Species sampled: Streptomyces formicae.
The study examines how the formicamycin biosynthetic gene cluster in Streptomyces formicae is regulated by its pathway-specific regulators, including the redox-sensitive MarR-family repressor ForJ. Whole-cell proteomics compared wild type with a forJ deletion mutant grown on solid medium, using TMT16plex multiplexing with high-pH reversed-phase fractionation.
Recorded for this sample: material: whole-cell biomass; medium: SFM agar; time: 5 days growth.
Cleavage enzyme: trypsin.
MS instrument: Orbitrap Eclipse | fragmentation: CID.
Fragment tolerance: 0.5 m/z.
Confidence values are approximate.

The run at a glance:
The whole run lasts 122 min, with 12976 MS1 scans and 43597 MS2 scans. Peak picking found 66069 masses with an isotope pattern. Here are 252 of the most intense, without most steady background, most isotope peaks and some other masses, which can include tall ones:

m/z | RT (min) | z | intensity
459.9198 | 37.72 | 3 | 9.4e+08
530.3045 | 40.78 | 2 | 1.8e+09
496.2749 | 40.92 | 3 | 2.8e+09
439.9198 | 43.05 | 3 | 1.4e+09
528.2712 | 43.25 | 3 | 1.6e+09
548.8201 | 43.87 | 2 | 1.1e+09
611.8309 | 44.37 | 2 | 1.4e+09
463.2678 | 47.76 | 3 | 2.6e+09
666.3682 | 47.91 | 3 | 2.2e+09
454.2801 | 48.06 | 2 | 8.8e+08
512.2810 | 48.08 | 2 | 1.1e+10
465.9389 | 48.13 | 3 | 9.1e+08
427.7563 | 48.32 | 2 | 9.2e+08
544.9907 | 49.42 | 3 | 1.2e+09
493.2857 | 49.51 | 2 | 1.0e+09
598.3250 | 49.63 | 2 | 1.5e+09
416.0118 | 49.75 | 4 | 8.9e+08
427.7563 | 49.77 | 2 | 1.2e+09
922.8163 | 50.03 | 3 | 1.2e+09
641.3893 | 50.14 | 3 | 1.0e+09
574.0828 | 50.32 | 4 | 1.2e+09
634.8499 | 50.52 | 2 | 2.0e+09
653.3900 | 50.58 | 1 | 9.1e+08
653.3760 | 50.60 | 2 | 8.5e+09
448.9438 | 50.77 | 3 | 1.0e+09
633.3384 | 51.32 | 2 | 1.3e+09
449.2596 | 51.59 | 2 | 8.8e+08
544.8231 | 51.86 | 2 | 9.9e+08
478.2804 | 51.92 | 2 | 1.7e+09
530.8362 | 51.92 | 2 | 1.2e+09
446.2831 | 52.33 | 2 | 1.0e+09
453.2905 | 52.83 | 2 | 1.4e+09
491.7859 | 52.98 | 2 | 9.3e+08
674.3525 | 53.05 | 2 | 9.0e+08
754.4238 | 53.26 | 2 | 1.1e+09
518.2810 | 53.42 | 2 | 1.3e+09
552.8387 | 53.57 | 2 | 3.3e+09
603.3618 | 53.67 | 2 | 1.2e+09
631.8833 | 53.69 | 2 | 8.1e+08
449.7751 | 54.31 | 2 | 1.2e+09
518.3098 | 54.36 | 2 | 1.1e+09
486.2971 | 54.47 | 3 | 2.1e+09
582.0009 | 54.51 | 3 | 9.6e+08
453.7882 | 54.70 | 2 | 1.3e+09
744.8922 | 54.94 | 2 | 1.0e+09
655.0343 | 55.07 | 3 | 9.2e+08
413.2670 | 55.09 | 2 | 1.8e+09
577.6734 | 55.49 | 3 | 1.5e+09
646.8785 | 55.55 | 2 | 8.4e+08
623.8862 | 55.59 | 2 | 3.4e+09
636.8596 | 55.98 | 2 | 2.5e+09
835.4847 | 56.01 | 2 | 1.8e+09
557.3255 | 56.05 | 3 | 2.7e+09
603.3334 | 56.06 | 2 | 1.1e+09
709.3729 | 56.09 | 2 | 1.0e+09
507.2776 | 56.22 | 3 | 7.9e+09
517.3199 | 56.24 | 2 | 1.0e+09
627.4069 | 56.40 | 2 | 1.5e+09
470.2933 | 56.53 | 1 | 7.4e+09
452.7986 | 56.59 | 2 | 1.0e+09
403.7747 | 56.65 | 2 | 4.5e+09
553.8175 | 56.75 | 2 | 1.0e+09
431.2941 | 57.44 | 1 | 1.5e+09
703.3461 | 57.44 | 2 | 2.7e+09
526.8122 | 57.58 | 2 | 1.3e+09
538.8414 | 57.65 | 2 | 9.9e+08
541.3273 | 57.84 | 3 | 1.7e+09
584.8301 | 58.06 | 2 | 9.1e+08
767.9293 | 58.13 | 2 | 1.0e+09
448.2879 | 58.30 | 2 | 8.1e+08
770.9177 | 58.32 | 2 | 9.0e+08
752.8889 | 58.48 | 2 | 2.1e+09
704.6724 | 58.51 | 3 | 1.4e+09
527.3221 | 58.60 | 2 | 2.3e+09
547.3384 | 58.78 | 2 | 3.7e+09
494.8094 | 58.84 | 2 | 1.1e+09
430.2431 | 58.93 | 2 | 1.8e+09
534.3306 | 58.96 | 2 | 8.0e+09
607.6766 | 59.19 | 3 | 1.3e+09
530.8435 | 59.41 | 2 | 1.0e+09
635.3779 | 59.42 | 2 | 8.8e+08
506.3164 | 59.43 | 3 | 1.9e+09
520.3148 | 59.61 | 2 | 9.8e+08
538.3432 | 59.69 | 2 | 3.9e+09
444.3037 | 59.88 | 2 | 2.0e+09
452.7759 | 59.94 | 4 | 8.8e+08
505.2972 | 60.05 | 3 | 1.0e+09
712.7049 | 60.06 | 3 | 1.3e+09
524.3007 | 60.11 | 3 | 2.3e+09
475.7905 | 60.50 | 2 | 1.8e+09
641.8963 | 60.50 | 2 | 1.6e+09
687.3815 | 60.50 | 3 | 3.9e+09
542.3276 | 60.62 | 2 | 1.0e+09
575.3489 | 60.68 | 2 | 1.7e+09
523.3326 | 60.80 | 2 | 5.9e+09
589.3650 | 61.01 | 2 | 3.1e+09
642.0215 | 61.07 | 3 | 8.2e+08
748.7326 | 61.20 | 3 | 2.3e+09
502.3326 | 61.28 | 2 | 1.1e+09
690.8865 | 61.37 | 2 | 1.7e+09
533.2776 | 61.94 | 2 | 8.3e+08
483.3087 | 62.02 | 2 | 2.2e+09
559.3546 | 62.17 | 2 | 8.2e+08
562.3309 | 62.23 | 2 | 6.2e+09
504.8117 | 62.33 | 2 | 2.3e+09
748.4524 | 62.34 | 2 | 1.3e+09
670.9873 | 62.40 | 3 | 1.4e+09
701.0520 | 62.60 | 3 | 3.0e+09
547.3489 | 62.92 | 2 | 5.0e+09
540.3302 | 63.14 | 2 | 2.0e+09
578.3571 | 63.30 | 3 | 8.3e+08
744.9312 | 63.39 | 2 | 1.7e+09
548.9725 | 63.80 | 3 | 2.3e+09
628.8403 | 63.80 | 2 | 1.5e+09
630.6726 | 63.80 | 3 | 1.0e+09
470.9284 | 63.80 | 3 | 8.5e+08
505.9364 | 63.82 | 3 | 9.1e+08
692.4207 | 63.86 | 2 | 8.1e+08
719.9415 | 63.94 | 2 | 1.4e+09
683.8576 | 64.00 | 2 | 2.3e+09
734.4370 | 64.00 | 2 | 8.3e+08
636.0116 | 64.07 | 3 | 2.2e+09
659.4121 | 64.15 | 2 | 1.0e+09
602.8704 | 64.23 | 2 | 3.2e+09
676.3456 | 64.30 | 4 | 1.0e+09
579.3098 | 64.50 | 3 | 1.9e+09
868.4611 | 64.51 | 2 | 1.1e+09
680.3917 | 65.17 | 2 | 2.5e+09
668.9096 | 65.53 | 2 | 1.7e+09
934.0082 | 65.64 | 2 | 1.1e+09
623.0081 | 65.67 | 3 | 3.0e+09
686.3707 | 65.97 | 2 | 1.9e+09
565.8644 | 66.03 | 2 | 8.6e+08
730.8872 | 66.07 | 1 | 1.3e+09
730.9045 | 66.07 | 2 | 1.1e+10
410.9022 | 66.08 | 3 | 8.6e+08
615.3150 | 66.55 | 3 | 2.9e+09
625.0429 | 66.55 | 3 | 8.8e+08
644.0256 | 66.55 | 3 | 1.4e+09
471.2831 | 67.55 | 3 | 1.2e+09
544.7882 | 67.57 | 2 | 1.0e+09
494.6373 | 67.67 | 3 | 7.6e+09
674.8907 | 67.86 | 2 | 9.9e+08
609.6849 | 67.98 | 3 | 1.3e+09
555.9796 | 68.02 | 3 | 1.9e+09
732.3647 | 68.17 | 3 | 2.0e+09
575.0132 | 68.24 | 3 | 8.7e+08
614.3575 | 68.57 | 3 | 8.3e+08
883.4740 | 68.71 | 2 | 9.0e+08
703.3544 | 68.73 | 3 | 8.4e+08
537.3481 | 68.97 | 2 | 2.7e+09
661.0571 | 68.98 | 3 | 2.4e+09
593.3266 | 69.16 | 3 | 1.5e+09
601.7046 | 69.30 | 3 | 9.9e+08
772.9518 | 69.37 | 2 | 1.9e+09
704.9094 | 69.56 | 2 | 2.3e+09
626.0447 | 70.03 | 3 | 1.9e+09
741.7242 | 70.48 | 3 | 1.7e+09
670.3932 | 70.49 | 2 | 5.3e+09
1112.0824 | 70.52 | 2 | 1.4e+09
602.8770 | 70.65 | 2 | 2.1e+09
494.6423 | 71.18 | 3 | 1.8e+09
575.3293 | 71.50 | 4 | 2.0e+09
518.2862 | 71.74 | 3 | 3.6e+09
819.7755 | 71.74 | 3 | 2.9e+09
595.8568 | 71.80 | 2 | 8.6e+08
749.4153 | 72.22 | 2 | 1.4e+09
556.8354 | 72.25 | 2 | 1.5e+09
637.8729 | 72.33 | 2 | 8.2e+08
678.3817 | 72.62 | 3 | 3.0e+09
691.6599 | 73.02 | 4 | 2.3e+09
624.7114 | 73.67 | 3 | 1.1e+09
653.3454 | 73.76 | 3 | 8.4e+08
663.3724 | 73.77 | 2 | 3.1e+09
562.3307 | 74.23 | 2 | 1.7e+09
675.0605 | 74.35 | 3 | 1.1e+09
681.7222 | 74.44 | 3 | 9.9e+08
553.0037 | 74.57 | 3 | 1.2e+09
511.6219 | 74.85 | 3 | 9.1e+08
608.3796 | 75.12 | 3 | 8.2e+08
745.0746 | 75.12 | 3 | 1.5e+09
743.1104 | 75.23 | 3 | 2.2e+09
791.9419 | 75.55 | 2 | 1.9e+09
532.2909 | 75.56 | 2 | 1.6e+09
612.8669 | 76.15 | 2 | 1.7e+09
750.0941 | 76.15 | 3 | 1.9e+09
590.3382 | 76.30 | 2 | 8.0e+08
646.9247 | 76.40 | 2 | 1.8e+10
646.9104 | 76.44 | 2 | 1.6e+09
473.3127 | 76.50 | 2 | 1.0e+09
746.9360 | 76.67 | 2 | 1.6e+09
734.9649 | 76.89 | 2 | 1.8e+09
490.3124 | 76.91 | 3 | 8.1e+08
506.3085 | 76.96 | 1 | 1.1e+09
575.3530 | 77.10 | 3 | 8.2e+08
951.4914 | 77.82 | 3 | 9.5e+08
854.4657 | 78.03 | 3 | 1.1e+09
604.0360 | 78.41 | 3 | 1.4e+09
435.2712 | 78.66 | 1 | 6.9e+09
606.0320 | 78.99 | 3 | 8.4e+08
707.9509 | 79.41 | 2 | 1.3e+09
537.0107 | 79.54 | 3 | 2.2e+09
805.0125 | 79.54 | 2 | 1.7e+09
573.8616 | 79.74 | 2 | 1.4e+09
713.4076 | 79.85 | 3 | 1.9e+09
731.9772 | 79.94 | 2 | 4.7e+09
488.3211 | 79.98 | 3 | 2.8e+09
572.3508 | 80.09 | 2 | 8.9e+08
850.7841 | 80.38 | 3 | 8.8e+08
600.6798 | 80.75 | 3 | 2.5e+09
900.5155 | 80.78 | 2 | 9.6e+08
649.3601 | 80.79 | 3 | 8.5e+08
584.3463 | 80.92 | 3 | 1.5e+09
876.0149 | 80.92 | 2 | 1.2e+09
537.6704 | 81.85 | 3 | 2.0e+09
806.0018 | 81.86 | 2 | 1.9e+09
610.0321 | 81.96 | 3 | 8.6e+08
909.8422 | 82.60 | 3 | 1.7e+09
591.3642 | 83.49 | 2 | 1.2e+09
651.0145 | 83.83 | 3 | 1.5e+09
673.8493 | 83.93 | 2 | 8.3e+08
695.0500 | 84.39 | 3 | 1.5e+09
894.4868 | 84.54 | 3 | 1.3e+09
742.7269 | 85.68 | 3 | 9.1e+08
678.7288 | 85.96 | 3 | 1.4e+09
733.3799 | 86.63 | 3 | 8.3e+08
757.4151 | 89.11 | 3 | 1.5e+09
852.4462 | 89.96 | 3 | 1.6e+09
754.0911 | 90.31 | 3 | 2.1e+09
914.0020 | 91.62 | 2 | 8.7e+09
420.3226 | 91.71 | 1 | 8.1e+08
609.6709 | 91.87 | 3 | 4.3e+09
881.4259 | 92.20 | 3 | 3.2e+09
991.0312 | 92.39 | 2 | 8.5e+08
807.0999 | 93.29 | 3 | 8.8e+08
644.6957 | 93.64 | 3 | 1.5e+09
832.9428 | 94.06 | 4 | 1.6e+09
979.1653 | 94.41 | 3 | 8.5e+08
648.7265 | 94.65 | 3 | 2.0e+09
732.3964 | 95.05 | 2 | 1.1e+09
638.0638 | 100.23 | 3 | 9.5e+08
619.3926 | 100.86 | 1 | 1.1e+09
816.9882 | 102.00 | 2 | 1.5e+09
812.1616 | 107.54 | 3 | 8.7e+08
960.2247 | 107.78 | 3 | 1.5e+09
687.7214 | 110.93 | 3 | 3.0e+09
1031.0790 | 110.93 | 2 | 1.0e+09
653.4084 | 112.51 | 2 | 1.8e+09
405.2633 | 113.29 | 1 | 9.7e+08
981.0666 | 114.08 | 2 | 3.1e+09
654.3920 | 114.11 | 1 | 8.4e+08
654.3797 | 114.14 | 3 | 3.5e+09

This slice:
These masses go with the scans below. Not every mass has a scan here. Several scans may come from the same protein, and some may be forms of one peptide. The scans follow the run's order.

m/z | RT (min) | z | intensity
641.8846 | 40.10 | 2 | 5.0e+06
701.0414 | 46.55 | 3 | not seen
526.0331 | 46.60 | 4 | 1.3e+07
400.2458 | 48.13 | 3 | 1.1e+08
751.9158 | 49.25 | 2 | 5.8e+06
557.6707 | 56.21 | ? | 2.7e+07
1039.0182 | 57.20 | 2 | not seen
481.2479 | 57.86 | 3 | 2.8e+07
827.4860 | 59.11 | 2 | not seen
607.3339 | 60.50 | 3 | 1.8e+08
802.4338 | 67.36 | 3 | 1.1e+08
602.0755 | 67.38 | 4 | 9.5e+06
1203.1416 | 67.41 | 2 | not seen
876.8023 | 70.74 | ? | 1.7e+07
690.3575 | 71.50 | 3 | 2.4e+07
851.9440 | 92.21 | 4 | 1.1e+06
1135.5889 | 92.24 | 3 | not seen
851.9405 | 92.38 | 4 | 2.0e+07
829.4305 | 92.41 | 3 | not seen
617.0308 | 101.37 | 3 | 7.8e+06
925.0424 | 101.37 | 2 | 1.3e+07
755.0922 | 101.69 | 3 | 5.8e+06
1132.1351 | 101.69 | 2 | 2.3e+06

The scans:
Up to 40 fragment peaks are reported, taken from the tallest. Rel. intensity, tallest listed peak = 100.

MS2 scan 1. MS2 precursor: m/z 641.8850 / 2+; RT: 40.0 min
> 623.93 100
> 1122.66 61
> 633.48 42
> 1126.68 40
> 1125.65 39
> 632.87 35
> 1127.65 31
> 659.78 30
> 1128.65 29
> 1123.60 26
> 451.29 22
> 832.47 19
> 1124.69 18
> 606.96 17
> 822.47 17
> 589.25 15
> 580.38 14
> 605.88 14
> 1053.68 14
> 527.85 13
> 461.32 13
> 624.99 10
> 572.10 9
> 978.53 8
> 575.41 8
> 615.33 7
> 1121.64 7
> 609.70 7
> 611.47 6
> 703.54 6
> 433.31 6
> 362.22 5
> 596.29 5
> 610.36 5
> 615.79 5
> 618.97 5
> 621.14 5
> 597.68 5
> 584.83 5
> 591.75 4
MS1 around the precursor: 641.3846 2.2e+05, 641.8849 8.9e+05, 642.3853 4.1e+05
Identified fragments: 632.87 precursor-H2O²⁺, 451.29 y1, 832.47 b6, 580.38 y2, 461.32 y6²⁺, 575.41 b4, 703.54 b5, 362.22 b1
Peptide call: [TMTpro]-GAAAQEK[TMTpro]
Est. probability: 0.98
Close rivals: nothing close
Protein: UPF0232 protein J4032_00025 (J4032_00025, A0ABY3WBZ9)

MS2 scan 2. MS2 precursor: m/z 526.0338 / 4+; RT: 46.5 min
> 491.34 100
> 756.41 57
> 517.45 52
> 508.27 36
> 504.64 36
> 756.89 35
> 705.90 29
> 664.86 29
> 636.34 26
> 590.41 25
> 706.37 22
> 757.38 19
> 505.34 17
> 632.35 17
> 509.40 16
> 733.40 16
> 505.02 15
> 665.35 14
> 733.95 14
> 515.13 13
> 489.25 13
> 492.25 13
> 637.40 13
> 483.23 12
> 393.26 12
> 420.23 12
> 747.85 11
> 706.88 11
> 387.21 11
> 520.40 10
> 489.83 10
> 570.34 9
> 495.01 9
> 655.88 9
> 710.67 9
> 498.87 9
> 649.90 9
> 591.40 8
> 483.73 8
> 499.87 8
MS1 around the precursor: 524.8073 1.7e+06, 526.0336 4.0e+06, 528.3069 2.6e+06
Identified fragments: 491.34 b2, 756.41 y13²⁺, 517.45 b7²⁺, 508.27 y4, 504.64 y13³⁺, 705.90 y12²⁺, 664.86 b10²⁺, 636.34 y5, 590.41 b3, 509.40 y4+i, 733.40 b11²⁺, 492.25 b2+i, 637.40 y5+i, 393.26 y3, 591.40 b3+i
Peptide call: [TMTpro]-SVVTGERPPTHQDAFR
Est. probability: 0.99
Close rivals: nothing close
Protein: Putative glycosyltransferase (KY5_7986, A0A291QNB5)

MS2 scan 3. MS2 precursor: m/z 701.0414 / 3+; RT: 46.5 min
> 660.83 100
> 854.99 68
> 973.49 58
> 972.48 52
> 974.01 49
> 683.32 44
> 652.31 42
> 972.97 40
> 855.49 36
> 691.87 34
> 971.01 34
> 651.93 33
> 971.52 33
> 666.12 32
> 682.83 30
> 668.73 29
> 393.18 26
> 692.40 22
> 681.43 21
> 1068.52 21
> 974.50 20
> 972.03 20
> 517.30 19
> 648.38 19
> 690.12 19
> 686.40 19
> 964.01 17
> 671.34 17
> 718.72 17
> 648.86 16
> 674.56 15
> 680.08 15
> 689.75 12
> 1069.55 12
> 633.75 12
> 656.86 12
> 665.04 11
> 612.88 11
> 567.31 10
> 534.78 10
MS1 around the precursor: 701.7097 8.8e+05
The same neutral mass as scan 2, in a different charge state and at about the same time. Recurring here: that scan's b7²⁺, b10²⁺ and y3.
Identified fragments: 854.99 b13²⁺, 971.52 y8, 393.18 y3, 1068.52 y9, 517.30 b7²⁺, 964.01 b15²⁺, 1069.55 y9+i, 665.04 b10²⁺, 612.88 y10²⁺, 534.78 y9²⁺
Peptide call: [TMTpro]-SVVTGERPPTHQDAFR
Est. probability: 0.99
Close rivals: nothing close
Protein: Putative glycosyltransferase (KY5_7986, A0A291QNB5)

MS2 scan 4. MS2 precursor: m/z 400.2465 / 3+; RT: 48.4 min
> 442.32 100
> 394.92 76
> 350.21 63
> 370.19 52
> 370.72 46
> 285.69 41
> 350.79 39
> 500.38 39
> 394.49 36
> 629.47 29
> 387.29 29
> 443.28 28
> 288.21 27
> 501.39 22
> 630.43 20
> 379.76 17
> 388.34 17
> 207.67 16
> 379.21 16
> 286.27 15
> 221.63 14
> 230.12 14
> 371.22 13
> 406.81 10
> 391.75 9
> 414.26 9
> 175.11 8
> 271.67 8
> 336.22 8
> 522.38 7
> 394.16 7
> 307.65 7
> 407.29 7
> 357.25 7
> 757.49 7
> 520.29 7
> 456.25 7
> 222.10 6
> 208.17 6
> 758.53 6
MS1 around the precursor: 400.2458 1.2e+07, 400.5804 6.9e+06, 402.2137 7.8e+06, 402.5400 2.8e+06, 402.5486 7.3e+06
Identified fragments: 442.32 b1, 350.21 b3²⁺, 285.69 b2²⁺, 500.38 y4, 394.49 precursor-H2O³⁺, 629.47 y5, 387.29 y3, 443.28 b1+i, 288.21 y2, 379.21 y6²⁺, 221.63 b1²⁺, 406.81 b4²⁺, 414.26 a1, 175.11 y1, 757.49 y6, 456.25 b5²⁺
Peptide call: [TMTpro]-HQELVLR
Est. probability: 0.98
Close rivals: nothing close
Protein: Heme ABC transporter, ATPase component HmuV (KY5_2272, A0A291Q674)

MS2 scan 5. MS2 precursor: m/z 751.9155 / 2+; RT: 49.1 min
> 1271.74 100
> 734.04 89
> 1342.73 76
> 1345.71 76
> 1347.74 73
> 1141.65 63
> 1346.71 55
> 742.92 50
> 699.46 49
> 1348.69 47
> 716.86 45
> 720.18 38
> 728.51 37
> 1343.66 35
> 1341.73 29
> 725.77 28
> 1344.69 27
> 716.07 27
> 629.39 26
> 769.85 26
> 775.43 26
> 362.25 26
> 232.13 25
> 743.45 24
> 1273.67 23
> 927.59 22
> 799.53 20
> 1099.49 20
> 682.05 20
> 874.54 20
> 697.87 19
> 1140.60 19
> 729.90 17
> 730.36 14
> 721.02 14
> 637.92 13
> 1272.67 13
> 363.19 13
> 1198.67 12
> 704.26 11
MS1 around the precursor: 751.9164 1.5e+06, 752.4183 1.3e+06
Identified fragments: 1271.74 b10, 1141.65 y11, 742.92 precursor-H2O²⁺, 728.51 b5, 629.39 b4, 775.43 y7, 362.25 b1, 232.13 y2, 927.59 b7, 799.53 b6, 874.54 y8, 1272.67 b10+i, 704.26 y6
Peptide call: [TMTpro]-GPGLVAQTQDGR
Est. probability: 0.99
Close rivals: nothing close
Protein: Uncharacterized protein (KY5_2377, A0A291Q7B9)

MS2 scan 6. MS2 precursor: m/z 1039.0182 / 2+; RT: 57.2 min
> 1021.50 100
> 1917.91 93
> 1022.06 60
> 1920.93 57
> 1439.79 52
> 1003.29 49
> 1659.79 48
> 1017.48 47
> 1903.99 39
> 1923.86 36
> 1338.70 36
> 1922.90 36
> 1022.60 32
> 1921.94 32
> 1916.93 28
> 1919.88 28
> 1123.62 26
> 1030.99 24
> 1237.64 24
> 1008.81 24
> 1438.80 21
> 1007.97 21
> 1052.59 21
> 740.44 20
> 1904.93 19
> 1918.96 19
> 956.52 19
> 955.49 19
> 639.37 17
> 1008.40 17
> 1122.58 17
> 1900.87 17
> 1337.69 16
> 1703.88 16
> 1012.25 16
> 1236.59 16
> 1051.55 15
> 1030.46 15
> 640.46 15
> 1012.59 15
Identified fragments: 1030.99 precursor-NH3²⁺, 1438.80 y14, 740.44 b4, 955.49 b6, 639.37 b3, 1008.40 b7-H2O, 1122.58 y11, 1337.69 y13, 1236.59 y12, 1051.55 y10
Peptide call: [TMTpro]-NGYTTNAGNTFTGVAER
Est. probability: 0.90
Close rivals: nothing close
Protein: D-alanyl-D-alanine carboxypeptidase (KY5_4949c, A0A291QEN1)

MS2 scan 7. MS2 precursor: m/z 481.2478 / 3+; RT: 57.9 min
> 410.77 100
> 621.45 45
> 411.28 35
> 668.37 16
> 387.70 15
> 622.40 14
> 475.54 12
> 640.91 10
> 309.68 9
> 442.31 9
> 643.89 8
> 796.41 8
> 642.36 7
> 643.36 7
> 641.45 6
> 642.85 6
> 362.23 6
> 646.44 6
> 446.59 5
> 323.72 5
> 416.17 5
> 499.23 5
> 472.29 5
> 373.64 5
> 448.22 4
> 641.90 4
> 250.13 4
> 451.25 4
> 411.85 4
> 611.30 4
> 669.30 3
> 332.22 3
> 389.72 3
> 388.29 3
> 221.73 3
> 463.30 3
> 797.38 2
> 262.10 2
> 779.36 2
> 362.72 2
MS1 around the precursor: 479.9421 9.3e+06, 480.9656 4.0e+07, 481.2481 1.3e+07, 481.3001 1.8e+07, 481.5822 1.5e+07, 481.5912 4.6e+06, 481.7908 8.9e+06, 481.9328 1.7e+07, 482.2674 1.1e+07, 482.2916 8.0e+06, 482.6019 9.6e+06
Identified fragments: 668.37 y5, 387.70 b4²⁺, 475.54 precursor-H2O³⁺, 442.31 b1, 796.41 y6, 646.44 b3, 323.72 b3²⁺, 416.17 b5²⁺, 499.23 b2, 472.29 y7²⁺, 448.22 y3, 611.30 y4, 669.30 y5+i, 221.73 b1²⁺, 797.38 y6+i, 262.10 y2
Peptide call: [TMTpro]-HGFQGYWSR
Est. probability: 0.99
Close rivals: nothing close
Protein: Endoribonuclease YoeB (KY5_3664, A0A291QAN1)

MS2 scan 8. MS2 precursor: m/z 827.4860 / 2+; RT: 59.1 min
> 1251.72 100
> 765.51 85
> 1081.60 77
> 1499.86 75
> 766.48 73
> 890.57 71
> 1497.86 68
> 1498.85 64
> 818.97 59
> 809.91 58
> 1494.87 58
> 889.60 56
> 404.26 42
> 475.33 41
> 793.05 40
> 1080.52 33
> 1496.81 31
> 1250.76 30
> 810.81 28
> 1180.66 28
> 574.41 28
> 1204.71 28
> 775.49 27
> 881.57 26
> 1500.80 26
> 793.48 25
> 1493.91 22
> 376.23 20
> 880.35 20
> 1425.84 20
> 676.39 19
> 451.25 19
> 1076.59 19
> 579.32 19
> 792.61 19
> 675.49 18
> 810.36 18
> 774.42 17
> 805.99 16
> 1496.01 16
Identified fragments: 765.51 y4, 818.97 precursor-H2O²⁺, 889.60 b6, 404.26 b1, 475.33 b2, 1080.52 y7, 1250.76 y9, 574.41 b3, 376.23 a1, 880.35 y5, 451.25 y1, 579.32 y2, 675.49 b4, 774.42 b5
Peptide call: [TMTpro]-VAVTVDGEQK[TMTpro]
Est. probability: 0.99
Close rivals: nothing close
Protein: Phosphoenolpyruvate transferase (fbiA, A0A291Q951)

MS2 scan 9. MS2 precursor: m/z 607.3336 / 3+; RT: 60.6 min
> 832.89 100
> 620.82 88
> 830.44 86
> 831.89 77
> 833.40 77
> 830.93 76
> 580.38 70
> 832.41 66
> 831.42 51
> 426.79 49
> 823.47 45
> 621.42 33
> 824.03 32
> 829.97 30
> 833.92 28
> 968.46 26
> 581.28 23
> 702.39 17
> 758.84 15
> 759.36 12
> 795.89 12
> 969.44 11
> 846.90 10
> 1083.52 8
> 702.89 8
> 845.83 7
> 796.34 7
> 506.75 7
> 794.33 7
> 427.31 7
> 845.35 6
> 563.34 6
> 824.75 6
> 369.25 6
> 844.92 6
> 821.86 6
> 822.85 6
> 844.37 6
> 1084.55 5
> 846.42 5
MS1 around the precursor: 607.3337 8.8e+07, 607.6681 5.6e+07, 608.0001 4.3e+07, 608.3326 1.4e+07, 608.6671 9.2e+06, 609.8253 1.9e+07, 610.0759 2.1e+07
Identified fragments: 620.82 b5²⁺, 580.38 y4, 426.79 b2²⁺, 823.47 b8²⁺, 968.46 y7, 581.28 y4+i, 702.39 b6²⁺, 758.84 b7²⁺, 969.44 y7+i, 1083.52 y8, 506.75 b3²⁺, 824.75 a2, 369.25 b1²⁺, 1084.55 y8+i
Peptide call: [TMTpro]-K[TMTpro]DC[Carbamidomethyl]LDYIER
Est. probability: 0.99
Close rivals: nothing close
Protein: MbtH protein (KY5_6269, A0A291QID6)

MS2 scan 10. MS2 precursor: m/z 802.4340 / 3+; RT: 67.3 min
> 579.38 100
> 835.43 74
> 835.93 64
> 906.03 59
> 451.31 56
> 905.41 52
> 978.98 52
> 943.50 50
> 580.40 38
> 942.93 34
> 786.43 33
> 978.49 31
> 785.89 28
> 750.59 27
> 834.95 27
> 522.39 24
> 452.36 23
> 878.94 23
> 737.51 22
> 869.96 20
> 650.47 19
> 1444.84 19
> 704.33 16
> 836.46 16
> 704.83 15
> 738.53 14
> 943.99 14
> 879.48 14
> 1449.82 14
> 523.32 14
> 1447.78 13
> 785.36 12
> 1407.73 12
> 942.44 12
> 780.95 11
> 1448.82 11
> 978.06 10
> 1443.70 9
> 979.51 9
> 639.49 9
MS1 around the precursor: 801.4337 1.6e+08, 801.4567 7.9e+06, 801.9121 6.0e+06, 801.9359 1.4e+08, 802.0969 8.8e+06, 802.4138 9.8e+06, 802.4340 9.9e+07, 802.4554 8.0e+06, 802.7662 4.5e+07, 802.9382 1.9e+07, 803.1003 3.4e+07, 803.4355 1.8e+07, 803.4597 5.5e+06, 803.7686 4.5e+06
Identified fragments: 579.38 y3, 451.31 y1, 580.40 y3+i, 942.93 b17²⁺, 978.49 b18²⁺, 785.89 b13²⁺, 834.95 b14²⁺, 522.39 y2, 452.36 y1+i, 878.94 b15²⁺, 737.51 y5, 650.47 y4, 704.33 b12²⁺, 639.49 b11²⁺
Peptide call: [TMTpro]-NAGVGSSITDAEYVSAGAK[TMTpro]
Est. probability: 0.90
Close rivals: nothing close
Protein: Alanine dehydrogenase (KY5_1673c, A0A291Q4N1)

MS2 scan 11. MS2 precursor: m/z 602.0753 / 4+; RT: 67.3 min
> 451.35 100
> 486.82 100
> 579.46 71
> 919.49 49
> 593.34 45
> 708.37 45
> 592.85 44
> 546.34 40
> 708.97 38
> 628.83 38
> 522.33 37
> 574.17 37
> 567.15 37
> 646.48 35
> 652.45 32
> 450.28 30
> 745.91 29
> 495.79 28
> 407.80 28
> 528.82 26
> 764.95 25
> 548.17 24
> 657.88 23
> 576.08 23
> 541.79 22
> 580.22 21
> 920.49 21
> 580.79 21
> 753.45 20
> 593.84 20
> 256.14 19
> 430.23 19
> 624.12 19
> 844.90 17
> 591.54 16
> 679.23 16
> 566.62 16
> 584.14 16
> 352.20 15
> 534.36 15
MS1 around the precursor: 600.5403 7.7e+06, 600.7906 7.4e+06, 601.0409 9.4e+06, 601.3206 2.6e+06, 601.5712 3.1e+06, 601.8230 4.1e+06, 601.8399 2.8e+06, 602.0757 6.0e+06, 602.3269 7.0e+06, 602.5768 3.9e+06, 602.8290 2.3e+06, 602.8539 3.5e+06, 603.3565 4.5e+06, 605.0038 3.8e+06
Same neutral mass as scan 10, at another charge and at about the same time. Shared peaks include scan 10's y1, y2 and y3.
Identified fragments: 451.35 y1, 579.46 y3, 708.37 y11²⁺, 546.34 b9²⁺, 522.33 y2, 646.48 b4, 764.95 y12²⁺, 657.88 y10²⁺, 591.54 y9-H2O²⁺
Peptide call: [TMTpro]-NAGVGSSITDAEYVSAGAK[TMTpro]
Est. probability: 0.90
Close rivals: nothing close
Protein: Alanine dehydrogenase (KY5_1673c, A0A291Q4N1)

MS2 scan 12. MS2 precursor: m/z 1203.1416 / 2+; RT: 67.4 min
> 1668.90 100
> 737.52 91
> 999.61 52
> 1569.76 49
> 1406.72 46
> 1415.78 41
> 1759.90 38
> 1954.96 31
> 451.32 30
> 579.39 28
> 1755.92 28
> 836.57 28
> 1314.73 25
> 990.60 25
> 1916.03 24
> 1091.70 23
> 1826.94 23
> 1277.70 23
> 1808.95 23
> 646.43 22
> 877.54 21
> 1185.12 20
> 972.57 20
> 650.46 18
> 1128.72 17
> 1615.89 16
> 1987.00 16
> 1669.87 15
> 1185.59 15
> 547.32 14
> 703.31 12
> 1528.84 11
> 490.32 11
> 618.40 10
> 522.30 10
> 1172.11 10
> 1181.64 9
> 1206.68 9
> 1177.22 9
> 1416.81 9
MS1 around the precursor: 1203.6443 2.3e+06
The same neutral mass as scan 11, in a different charge state and at about the same time. Shared peaks include that scan's b4, y1, y2 and y3.
Identified fragments: 1668.90 b14, 737.52 y5, 999.61 y7, 1569.76 b13, 1406.72 b12, 1415.78 y11, 1759.90 y15, 1954.96 b18, 451.32 y1, 579.39 y3, 1755.92 b15, 836.57 y6, 1314.73 y10, 990.60 b8, 1916.03 y17, 1091.70 b9, 1826.94 b16, 1277.70 b11, 1808.95 b16-H2O, 646.43 b4, 877.54 b7, 972.57 b8-H2O, 650.46 y4, 1128.72 y8, 1615.89 y13, 1987.00 y18, 1669.87 b14+i, 547.32 b3, 703.31 b5, 1528.84 y12, 490.32 b2, 618.40 a4, 522.30 y2, 1181.64 y9-H2O, 1206.68 b10, 1416.81 y11+i
Peptide call: [TMTpro]-NAGVGSSITDAEYVSAGAK[TMTpro]
Est. probability: 0.99
Close rivals: nothing close
Protein: Alanine dehydrogenase (KY5_1673c, A0A291Q4N1)

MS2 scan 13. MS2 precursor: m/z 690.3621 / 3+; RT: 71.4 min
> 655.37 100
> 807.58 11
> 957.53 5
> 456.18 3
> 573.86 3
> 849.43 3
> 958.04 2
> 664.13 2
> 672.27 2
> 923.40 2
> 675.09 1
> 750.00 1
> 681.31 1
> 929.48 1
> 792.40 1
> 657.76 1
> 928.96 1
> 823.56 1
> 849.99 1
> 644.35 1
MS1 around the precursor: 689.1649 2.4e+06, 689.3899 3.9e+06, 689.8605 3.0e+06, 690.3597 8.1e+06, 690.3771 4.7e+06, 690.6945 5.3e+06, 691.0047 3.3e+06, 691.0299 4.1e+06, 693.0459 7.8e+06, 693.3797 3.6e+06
Identified fragments: 807.58 b13²⁺, 957.53 b16²⁺, 456.18 y4, 573.86 b8²⁺
Peptide call: [TMTpro]-IAVSAERDPAALDWGGH
Est. probability: 0.90
Close rivals: nothing close
Protein: NAD-dependent glyceraldehyde-3-phosphate dehydrogenase (KY5_7208, A0A291QL37)

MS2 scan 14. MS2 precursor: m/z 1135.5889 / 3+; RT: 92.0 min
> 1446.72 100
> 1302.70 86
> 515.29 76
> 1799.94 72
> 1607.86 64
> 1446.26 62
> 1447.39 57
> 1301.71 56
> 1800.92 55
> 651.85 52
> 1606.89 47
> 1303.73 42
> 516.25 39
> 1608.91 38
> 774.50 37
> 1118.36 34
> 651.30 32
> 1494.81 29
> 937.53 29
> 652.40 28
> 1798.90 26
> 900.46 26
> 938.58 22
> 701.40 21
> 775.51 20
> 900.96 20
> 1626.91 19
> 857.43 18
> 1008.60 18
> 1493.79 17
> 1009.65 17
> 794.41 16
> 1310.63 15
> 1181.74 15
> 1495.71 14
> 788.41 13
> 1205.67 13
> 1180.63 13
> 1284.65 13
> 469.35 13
Identified fragments: 515.29 y4, 1301.71 y11, 1606.89 b13, 774.50 b5, 651.30 y11²⁺, 937.53 b6, 1798.90 y16, 938.58 b6+i, 775.51 b5+i, 900.96 b15-H2O²⁺, 857.43 y7, 1008.60 b7, 1493.79 b12, 1180.63 b9, 1284.65 y11-NH3, 469.35 b6²⁺
Peptide call: [TMTpro]-GTPTLYAGDELALPDADVPPHLVQDPWGR
Est. probability: 0.90
Close rivals: nothing close
Protein: Alpha-glucosidase/glycosyl hydrolase (KY5_0699, A0A291Q2K4)

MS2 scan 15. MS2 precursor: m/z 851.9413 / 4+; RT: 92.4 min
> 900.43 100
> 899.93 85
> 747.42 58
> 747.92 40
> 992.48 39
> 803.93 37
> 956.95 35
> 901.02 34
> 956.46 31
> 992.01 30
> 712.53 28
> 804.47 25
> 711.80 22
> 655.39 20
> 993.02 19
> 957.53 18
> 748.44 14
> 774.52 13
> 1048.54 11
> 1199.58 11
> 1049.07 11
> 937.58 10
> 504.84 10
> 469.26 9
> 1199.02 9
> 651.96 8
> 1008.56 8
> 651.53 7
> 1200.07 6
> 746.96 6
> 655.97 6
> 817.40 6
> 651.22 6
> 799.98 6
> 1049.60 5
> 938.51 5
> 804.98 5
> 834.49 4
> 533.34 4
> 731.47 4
The same neutral mass as scan 14, at another charge and at about the same time. Recurring here: that scan's b5, b6, b7 and y11²⁺.
Identified fragments: 900.43 y16²⁺, 747.42 b12²⁺, 992.48 y18²⁺, 803.93 b13²⁺, 956.95 y17²⁺, 655.39 b10²⁺, 774.52 b5, 1048.54 y19²⁺, 1199.58 y22²⁺, 937.58 b6, 504.84 b7²⁺, 1008.56 b7, 651.53 y11²⁺, 799.98 y22³⁺, 938.51 b6+i, 533.34 b8²⁺
Peptide call: [TMTpro]-GTPTLYAGDELALPDADVPPHLVQDPWGR
Est. probability: 0.90
Close rivals: nothing close
Protein: Alpha-glucosidase/glycosyl hydrolase (KY5_0699, A0A291Q2K4)

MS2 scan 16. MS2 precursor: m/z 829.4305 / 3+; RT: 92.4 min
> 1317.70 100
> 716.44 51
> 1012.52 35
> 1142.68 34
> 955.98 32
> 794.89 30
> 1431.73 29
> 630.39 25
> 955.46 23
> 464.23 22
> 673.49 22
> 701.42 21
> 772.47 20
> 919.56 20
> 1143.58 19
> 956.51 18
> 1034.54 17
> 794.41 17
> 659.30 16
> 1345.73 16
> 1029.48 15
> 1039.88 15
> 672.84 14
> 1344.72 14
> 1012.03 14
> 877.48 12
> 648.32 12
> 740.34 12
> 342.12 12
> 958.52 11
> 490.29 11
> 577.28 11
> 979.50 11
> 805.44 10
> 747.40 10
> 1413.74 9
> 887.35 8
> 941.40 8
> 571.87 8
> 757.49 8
Identified fragments: 1012.52 b17²⁺, 1142.68 b8, 955.98 b16²⁺, 630.39 y5-H2O, 464.23 y3, 1143.58 b8+i, 794.41 b4, 1029.48 y9-H2O, 672.84 y12²⁺, 1344.72 y12, 877.48 y7, 648.32 y5, 958.52 y8-H2O, 577.28 y4, 979.50 b7, 805.44 b13²⁺, 571.87 b8²⁺
Peptide call: [TMTpro]-TQM[Oxidation]LGAGYPLSAVTQALC[Carbamidomethyl]ER
Est. probability: 0.90
Close rivals: nothing close
Protein: Phosphoenolpyruvate transferase (fbiA, A0A291Q951)

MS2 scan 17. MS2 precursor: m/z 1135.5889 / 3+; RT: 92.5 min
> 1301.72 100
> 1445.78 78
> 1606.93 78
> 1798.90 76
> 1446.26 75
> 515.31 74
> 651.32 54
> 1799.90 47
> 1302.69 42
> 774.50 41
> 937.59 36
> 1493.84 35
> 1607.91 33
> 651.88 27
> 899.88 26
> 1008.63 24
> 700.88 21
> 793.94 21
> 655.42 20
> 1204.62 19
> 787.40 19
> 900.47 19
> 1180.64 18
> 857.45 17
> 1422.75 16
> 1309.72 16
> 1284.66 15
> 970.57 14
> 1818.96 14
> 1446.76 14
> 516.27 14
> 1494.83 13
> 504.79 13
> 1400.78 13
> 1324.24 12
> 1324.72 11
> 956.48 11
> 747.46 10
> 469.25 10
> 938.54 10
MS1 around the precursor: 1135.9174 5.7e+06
Same precursor as scan 14 and at about the same time. Shared peaks include scan 14's b9, b12, b13, y4, y7, y11, y11²⁺ and y16.
Identified fragments: 1301.72 y11, 1445.78 b25²⁺, 1606.93 b13, 1798.90 y16, 515.31 y4, 651.32 y11²⁺, 1799.90 y16+i, 1302.69 y11+i, 774.50 b5, 937.59 b6, 1493.84 b12, 1607.91 b13+i, 899.88 y16²⁺, 1008.63 b7, 700.88 y12²⁺, 793.94 y14²⁺, 655.42 b10²⁺, 1204.62 y10, 1180.64 b9, 857.45 y7, 1422.75 b11, 1309.72 b10, 1284.66 y11-NH3, 970.57 y8, 1818.96 b15, 516.27 y4+i, 1494.83 b12+i, 504.79 b7²⁺, 1400.78 y12, 1324.24 b23²⁺, 956.48 y17²⁺, 747.46 b12²⁺, 938.54 b6+i
Peptide call: [TMTpro]-GTPTLYAGDELALPDADVPPHLVQDPWGR
Est. probability: 0.99
Close rivals: nothing close
Protein: Alpha-glucosidase/glycosyl hydrolase (KY5_0699, A0A291Q2K4)

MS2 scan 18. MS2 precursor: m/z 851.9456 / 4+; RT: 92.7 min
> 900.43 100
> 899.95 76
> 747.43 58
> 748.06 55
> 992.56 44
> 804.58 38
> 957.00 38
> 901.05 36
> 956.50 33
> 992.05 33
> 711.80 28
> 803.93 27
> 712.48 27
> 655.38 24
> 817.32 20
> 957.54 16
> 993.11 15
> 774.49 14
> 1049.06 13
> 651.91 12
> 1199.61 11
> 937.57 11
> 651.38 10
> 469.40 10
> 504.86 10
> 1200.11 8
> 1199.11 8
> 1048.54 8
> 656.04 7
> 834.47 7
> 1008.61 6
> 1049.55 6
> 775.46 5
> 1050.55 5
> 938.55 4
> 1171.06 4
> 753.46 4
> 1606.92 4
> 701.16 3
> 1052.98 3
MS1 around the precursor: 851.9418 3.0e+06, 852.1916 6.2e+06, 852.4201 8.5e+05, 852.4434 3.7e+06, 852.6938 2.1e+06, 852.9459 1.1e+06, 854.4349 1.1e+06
The same neutral mass as scan 14, at another charge. Recurring here: scan 14's b5, b6, b6²⁺, b7, b13 and y11²⁺.
Identified fragments: 900.43 y16²⁺, 747.43 b12²⁺, 956.50 y17²⁺, 992.05 y18²⁺, 711.80 b11²⁺, 803.93 b13²⁺, 655.38 b10²⁺, 774.49 b5, 937.57 b6, 651.38 y11²⁺, 469.40 b6²⁺, 504.86 b7²⁺, 1199.11 y22²⁺, 1048.54 y19²⁺, 1008.61 b7, 775.46 b5+i, 938.55 b6+i, 1171.06 y21²⁺, 1606.92 b13, 701.16 y12²⁺
Peptide call: [TMTpro]-GTPTLYAGDELALPDADVPPHLVQDPWGR
Est. probability: 0.90
Close rivals: nothing close
Protein: Alpha-glucosidase/glycosyl hydrolase (KY5_0699, A0A291Q2K4)

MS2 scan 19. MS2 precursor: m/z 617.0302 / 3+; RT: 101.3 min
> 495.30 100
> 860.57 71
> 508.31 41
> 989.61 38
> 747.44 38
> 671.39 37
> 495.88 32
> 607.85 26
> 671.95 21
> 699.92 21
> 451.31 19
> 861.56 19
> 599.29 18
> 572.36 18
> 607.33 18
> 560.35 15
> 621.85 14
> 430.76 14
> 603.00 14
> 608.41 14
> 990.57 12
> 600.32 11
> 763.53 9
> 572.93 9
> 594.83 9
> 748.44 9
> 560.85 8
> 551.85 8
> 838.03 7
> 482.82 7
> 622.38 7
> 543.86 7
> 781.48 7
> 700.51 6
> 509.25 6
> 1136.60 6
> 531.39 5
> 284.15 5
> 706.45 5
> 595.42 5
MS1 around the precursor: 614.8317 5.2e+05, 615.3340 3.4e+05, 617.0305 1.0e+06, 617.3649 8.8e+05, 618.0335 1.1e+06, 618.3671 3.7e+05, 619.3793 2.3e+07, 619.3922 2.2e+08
Identified fragments: 495.30 y9²⁺, 860.57 b5, 508.31 y4, 989.61 y9, 747.44 b4, 671.39 b10²⁺, 699.92 b11²⁺, 451.31 y3, 861.56 b5+i, 572.36 b8²⁺, 607.33 y5, 621.85 b9²⁺, 430.76 b5²⁺, 990.57 y9+i, 763.53 y7, 748.44 b4+i, 551.85 y10²⁺, 838.03 b13²⁺, 543.86 b7²⁺, 781.48 b12²⁺, 509.25 y4+i, 531.39 b2, 706.45 y6
Peptide call: [TMTpro]-LLSELPEGVVGYLR
Est. probability: 0.99
Close rivals: nothing close
Protein: Alpha-glucosidase/glycosyl hydrolase (KY5_0699, A0A291Q2K4)

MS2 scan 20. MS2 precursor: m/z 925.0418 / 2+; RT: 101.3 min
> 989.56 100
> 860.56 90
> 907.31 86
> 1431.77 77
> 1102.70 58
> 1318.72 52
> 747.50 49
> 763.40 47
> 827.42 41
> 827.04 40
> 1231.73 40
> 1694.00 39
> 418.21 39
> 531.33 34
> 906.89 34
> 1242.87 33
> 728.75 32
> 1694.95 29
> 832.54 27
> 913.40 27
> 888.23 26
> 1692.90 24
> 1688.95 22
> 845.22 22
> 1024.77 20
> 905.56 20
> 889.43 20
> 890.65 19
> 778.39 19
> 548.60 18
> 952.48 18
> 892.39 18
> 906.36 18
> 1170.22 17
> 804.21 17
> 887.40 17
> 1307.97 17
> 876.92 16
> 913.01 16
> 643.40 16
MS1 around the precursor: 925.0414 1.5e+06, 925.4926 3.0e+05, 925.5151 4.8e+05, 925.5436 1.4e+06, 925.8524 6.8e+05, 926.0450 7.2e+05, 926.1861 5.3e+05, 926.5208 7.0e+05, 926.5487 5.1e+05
The same neutral mass as scan 19, at another charge and at about the same time. Shared peaks include that scan's b2, b4, b5, y7 and y9.
Identified fragments: 989.56 y9, 860.56 b5, 1431.77 y13, 1102.70 y10, 1318.72 y12, 747.50 b4, 763.40 y7, 1231.73 y11, 418.21 b1, 531.33 b2, 1242.87 b9, 832.54 a5, 892.39 y8
Peptide call: [TMTpro]-LLSELPEGVVGYLR
Est. probability: 0.99
Close rivals: nothing close
Protein: Alpha-glucosidase/glycosyl hydrolase (KY5_0699, A0A291Q2K4)

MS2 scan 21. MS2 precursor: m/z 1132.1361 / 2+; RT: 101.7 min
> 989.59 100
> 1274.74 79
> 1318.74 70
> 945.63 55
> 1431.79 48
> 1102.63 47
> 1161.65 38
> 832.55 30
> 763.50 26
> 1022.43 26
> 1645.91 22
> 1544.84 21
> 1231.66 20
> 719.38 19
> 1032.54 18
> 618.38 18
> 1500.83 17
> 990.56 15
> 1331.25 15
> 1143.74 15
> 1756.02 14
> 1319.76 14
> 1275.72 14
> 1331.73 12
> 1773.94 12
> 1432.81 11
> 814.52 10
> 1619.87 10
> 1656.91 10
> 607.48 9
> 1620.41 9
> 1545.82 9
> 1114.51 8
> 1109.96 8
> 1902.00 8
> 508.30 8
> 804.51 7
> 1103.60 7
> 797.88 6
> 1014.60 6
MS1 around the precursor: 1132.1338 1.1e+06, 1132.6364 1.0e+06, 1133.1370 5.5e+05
Against scan 20, this peptide measures about 414.19 Da heavier. Shared peaks include that scan's y7, y9, y10, y11, y12 and y13. Moved by the same mass: scan 20's b1 to 832.55 (b6 here), b2 to 945.63 (b7 here), b4 to 1161.65 (b9 here), b5 to 1274.74 (b10 here), b9 to 1656.91 (b14 here).
Identified fragments: 989.59 y9, 1274.74 b10, 1318.74 y12, 945.63 b7, 1431.79 y13, 1102.63 y10, 1161.65 b9, 832.55 b6, 763.50 y7, 1645.91 y15, 1544.84 y14, 1231.66 y11, 719.38 b5, 1032.54 b8, 618.38 b4, 1500.83 b12, 990.56 y9+i, 1143.74 b9-H2O, 1756.02 b15, 1319.76 y12+i, 1275.72 b10+i, 1773.94 y16, 1432.81 y13+i, 814.52 b6-H2O, 1656.91 b14, 607.48 y5 or y11-H2O²⁺, 1545.82 y14+i, 1902.00 y18, 508.30 y4, 804.51 a6, 1103.60 y10+i, 1014.60 b8-H2O
Peptide call: [TMTpro]-GGAQTLLSELPEGVVGYLR
Est. probability: 0.99
Close rivals: nothing close
Protein: Alpha-glucosidase/glycosyl hydrolase (KY5_0699, A0A291Q2K4)

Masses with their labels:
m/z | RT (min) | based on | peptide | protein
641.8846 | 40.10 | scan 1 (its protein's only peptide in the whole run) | [TMTpro]-GAAAQEK[TMTpro] | UPF0232 protein J4032_00025 (A0ABY3WBZ9) (rests on one peptide)
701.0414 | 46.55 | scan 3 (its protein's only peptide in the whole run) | [TMTpro]-SVVTGERPPTHQDAFR | Putative glycosyltransferase (A0A291QNB5) (rests on one peptide)
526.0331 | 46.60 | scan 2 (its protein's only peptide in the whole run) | [TMTpro]-SVVTGERPPTHQDAFR | Putative glycosyltransferase (A0A291QNB5) (rests on one peptide)
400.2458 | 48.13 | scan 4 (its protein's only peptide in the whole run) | [TMTpro]-HQELVLR | Heme ABC transporter, ATPase component HmuV (A0A291Q674) (rests on one peptide)
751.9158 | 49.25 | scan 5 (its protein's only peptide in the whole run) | [TMTpro]-GPGLVAQTQDGR | Uncharacterized protein (A0A291Q7B9) (rests on one peptide)
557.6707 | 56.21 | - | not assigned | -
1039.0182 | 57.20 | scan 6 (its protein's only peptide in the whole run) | [TMTpro]-NGYTTNAGNTFTGVAER | D-alanyl-D-alanine carboxypeptidase (A0A291QEN1) (rests on one peptide)
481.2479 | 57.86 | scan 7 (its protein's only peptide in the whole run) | [TMTpro]-HGFQGYWSR | Endoribonuclease YoeB (A0A291QAN1) (rests on one peptide)
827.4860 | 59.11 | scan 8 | [TMTpro]-VAVTVDGEQK[TMTpro] | fbiA
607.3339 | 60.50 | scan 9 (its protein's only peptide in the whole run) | [TMTpro]-K[TMTpro]DC[Carbamidomethyl]LDYIER | MbtH protein (A0A291QID6) (rests on one peptide)
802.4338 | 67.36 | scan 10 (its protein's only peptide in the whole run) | [TMTpro]-NAGVGSSITDAEYVSAGAK[TMTpro] | Alanine dehydrogenase (A0A291Q4N1) (rests on one peptide)
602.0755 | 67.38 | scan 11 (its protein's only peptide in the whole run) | [TMTpro]-NAGVGSSITDAEYVSAGAK[TMTpro] | Alanine dehydrogenase (A0A291Q4N1) (rests on one peptide)
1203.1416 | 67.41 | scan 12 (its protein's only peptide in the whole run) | [TMTpro]-NAGVGSSITDAEYVSAGAK[TMTpro] | Alanine dehydrogenase (A0A291Q4N1) (rests on one peptide)
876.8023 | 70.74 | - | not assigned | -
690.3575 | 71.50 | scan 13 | [TMTpro]-IAVSAERDPAALDWGGH | NAD-dependent glyceraldehyde-3-phosphate dehydrogenase (A0A291QL37)
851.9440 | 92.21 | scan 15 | [TMTpro]-GTPTLYAGDELALPDADVPPHLVQDPWGR | Alpha-glucosidase/glycosyl hydrolase (A0A291Q2K4)
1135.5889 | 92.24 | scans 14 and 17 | [TMTpro]-GTPTLYAGDELALPDADVPPHLVQDPWGR | Alpha-glucosidase/glycosyl hydrolase (A0A291Q2K4)
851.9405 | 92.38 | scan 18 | [TMTpro]-GTPTLYAGDELALPDADVPPHLVQDPWGR | Alpha-glucosidase/glycosyl hydrolase (A0A291Q2K4)
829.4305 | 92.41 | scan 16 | [TMTpro]-TQM[Oxidation]LGAGYPLSAVTQALC[Carbamidomethyl]ER | fbiA
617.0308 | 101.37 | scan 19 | [TMTpro]-LLSELPEGVVGYLR | Alpha-glucosidase/glycosyl hydrolase (A0A291Q2K4)
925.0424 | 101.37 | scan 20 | [TMTpro]-LLSELPEGVVGYLR | Alpha-glucosidase/glycosyl hydrolase (A0A291Q2K4)
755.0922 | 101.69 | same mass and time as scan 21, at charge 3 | [TMTpro]-GGAQTLLSELPEGVVGYLR | Alpha-glucosidase/glycosyl hydrolase (A0A291Q2K4)
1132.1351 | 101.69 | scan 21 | [TMTpro]-GGAQTLLSELPEGVVGYLR | Alpha-glucosidase/glycosyl hydrolase (A0A291Q2K4)

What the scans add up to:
- Scans 8 and 16: 2 peptides of Phosphoenolpyruvate transferase (fbiA, A0A291Q951). These scans cover residues 107-126 and 145-154 of its 322 residues.
- Scans 14, 15, 17, 18, 19, 20 and 21: 3 peptides of Alpha-glucosidase/glycosyl hydrolase (KY5_0699, A0A291Q2K4). These scans cover residues 363-391 and 466-484 of its 550 residues.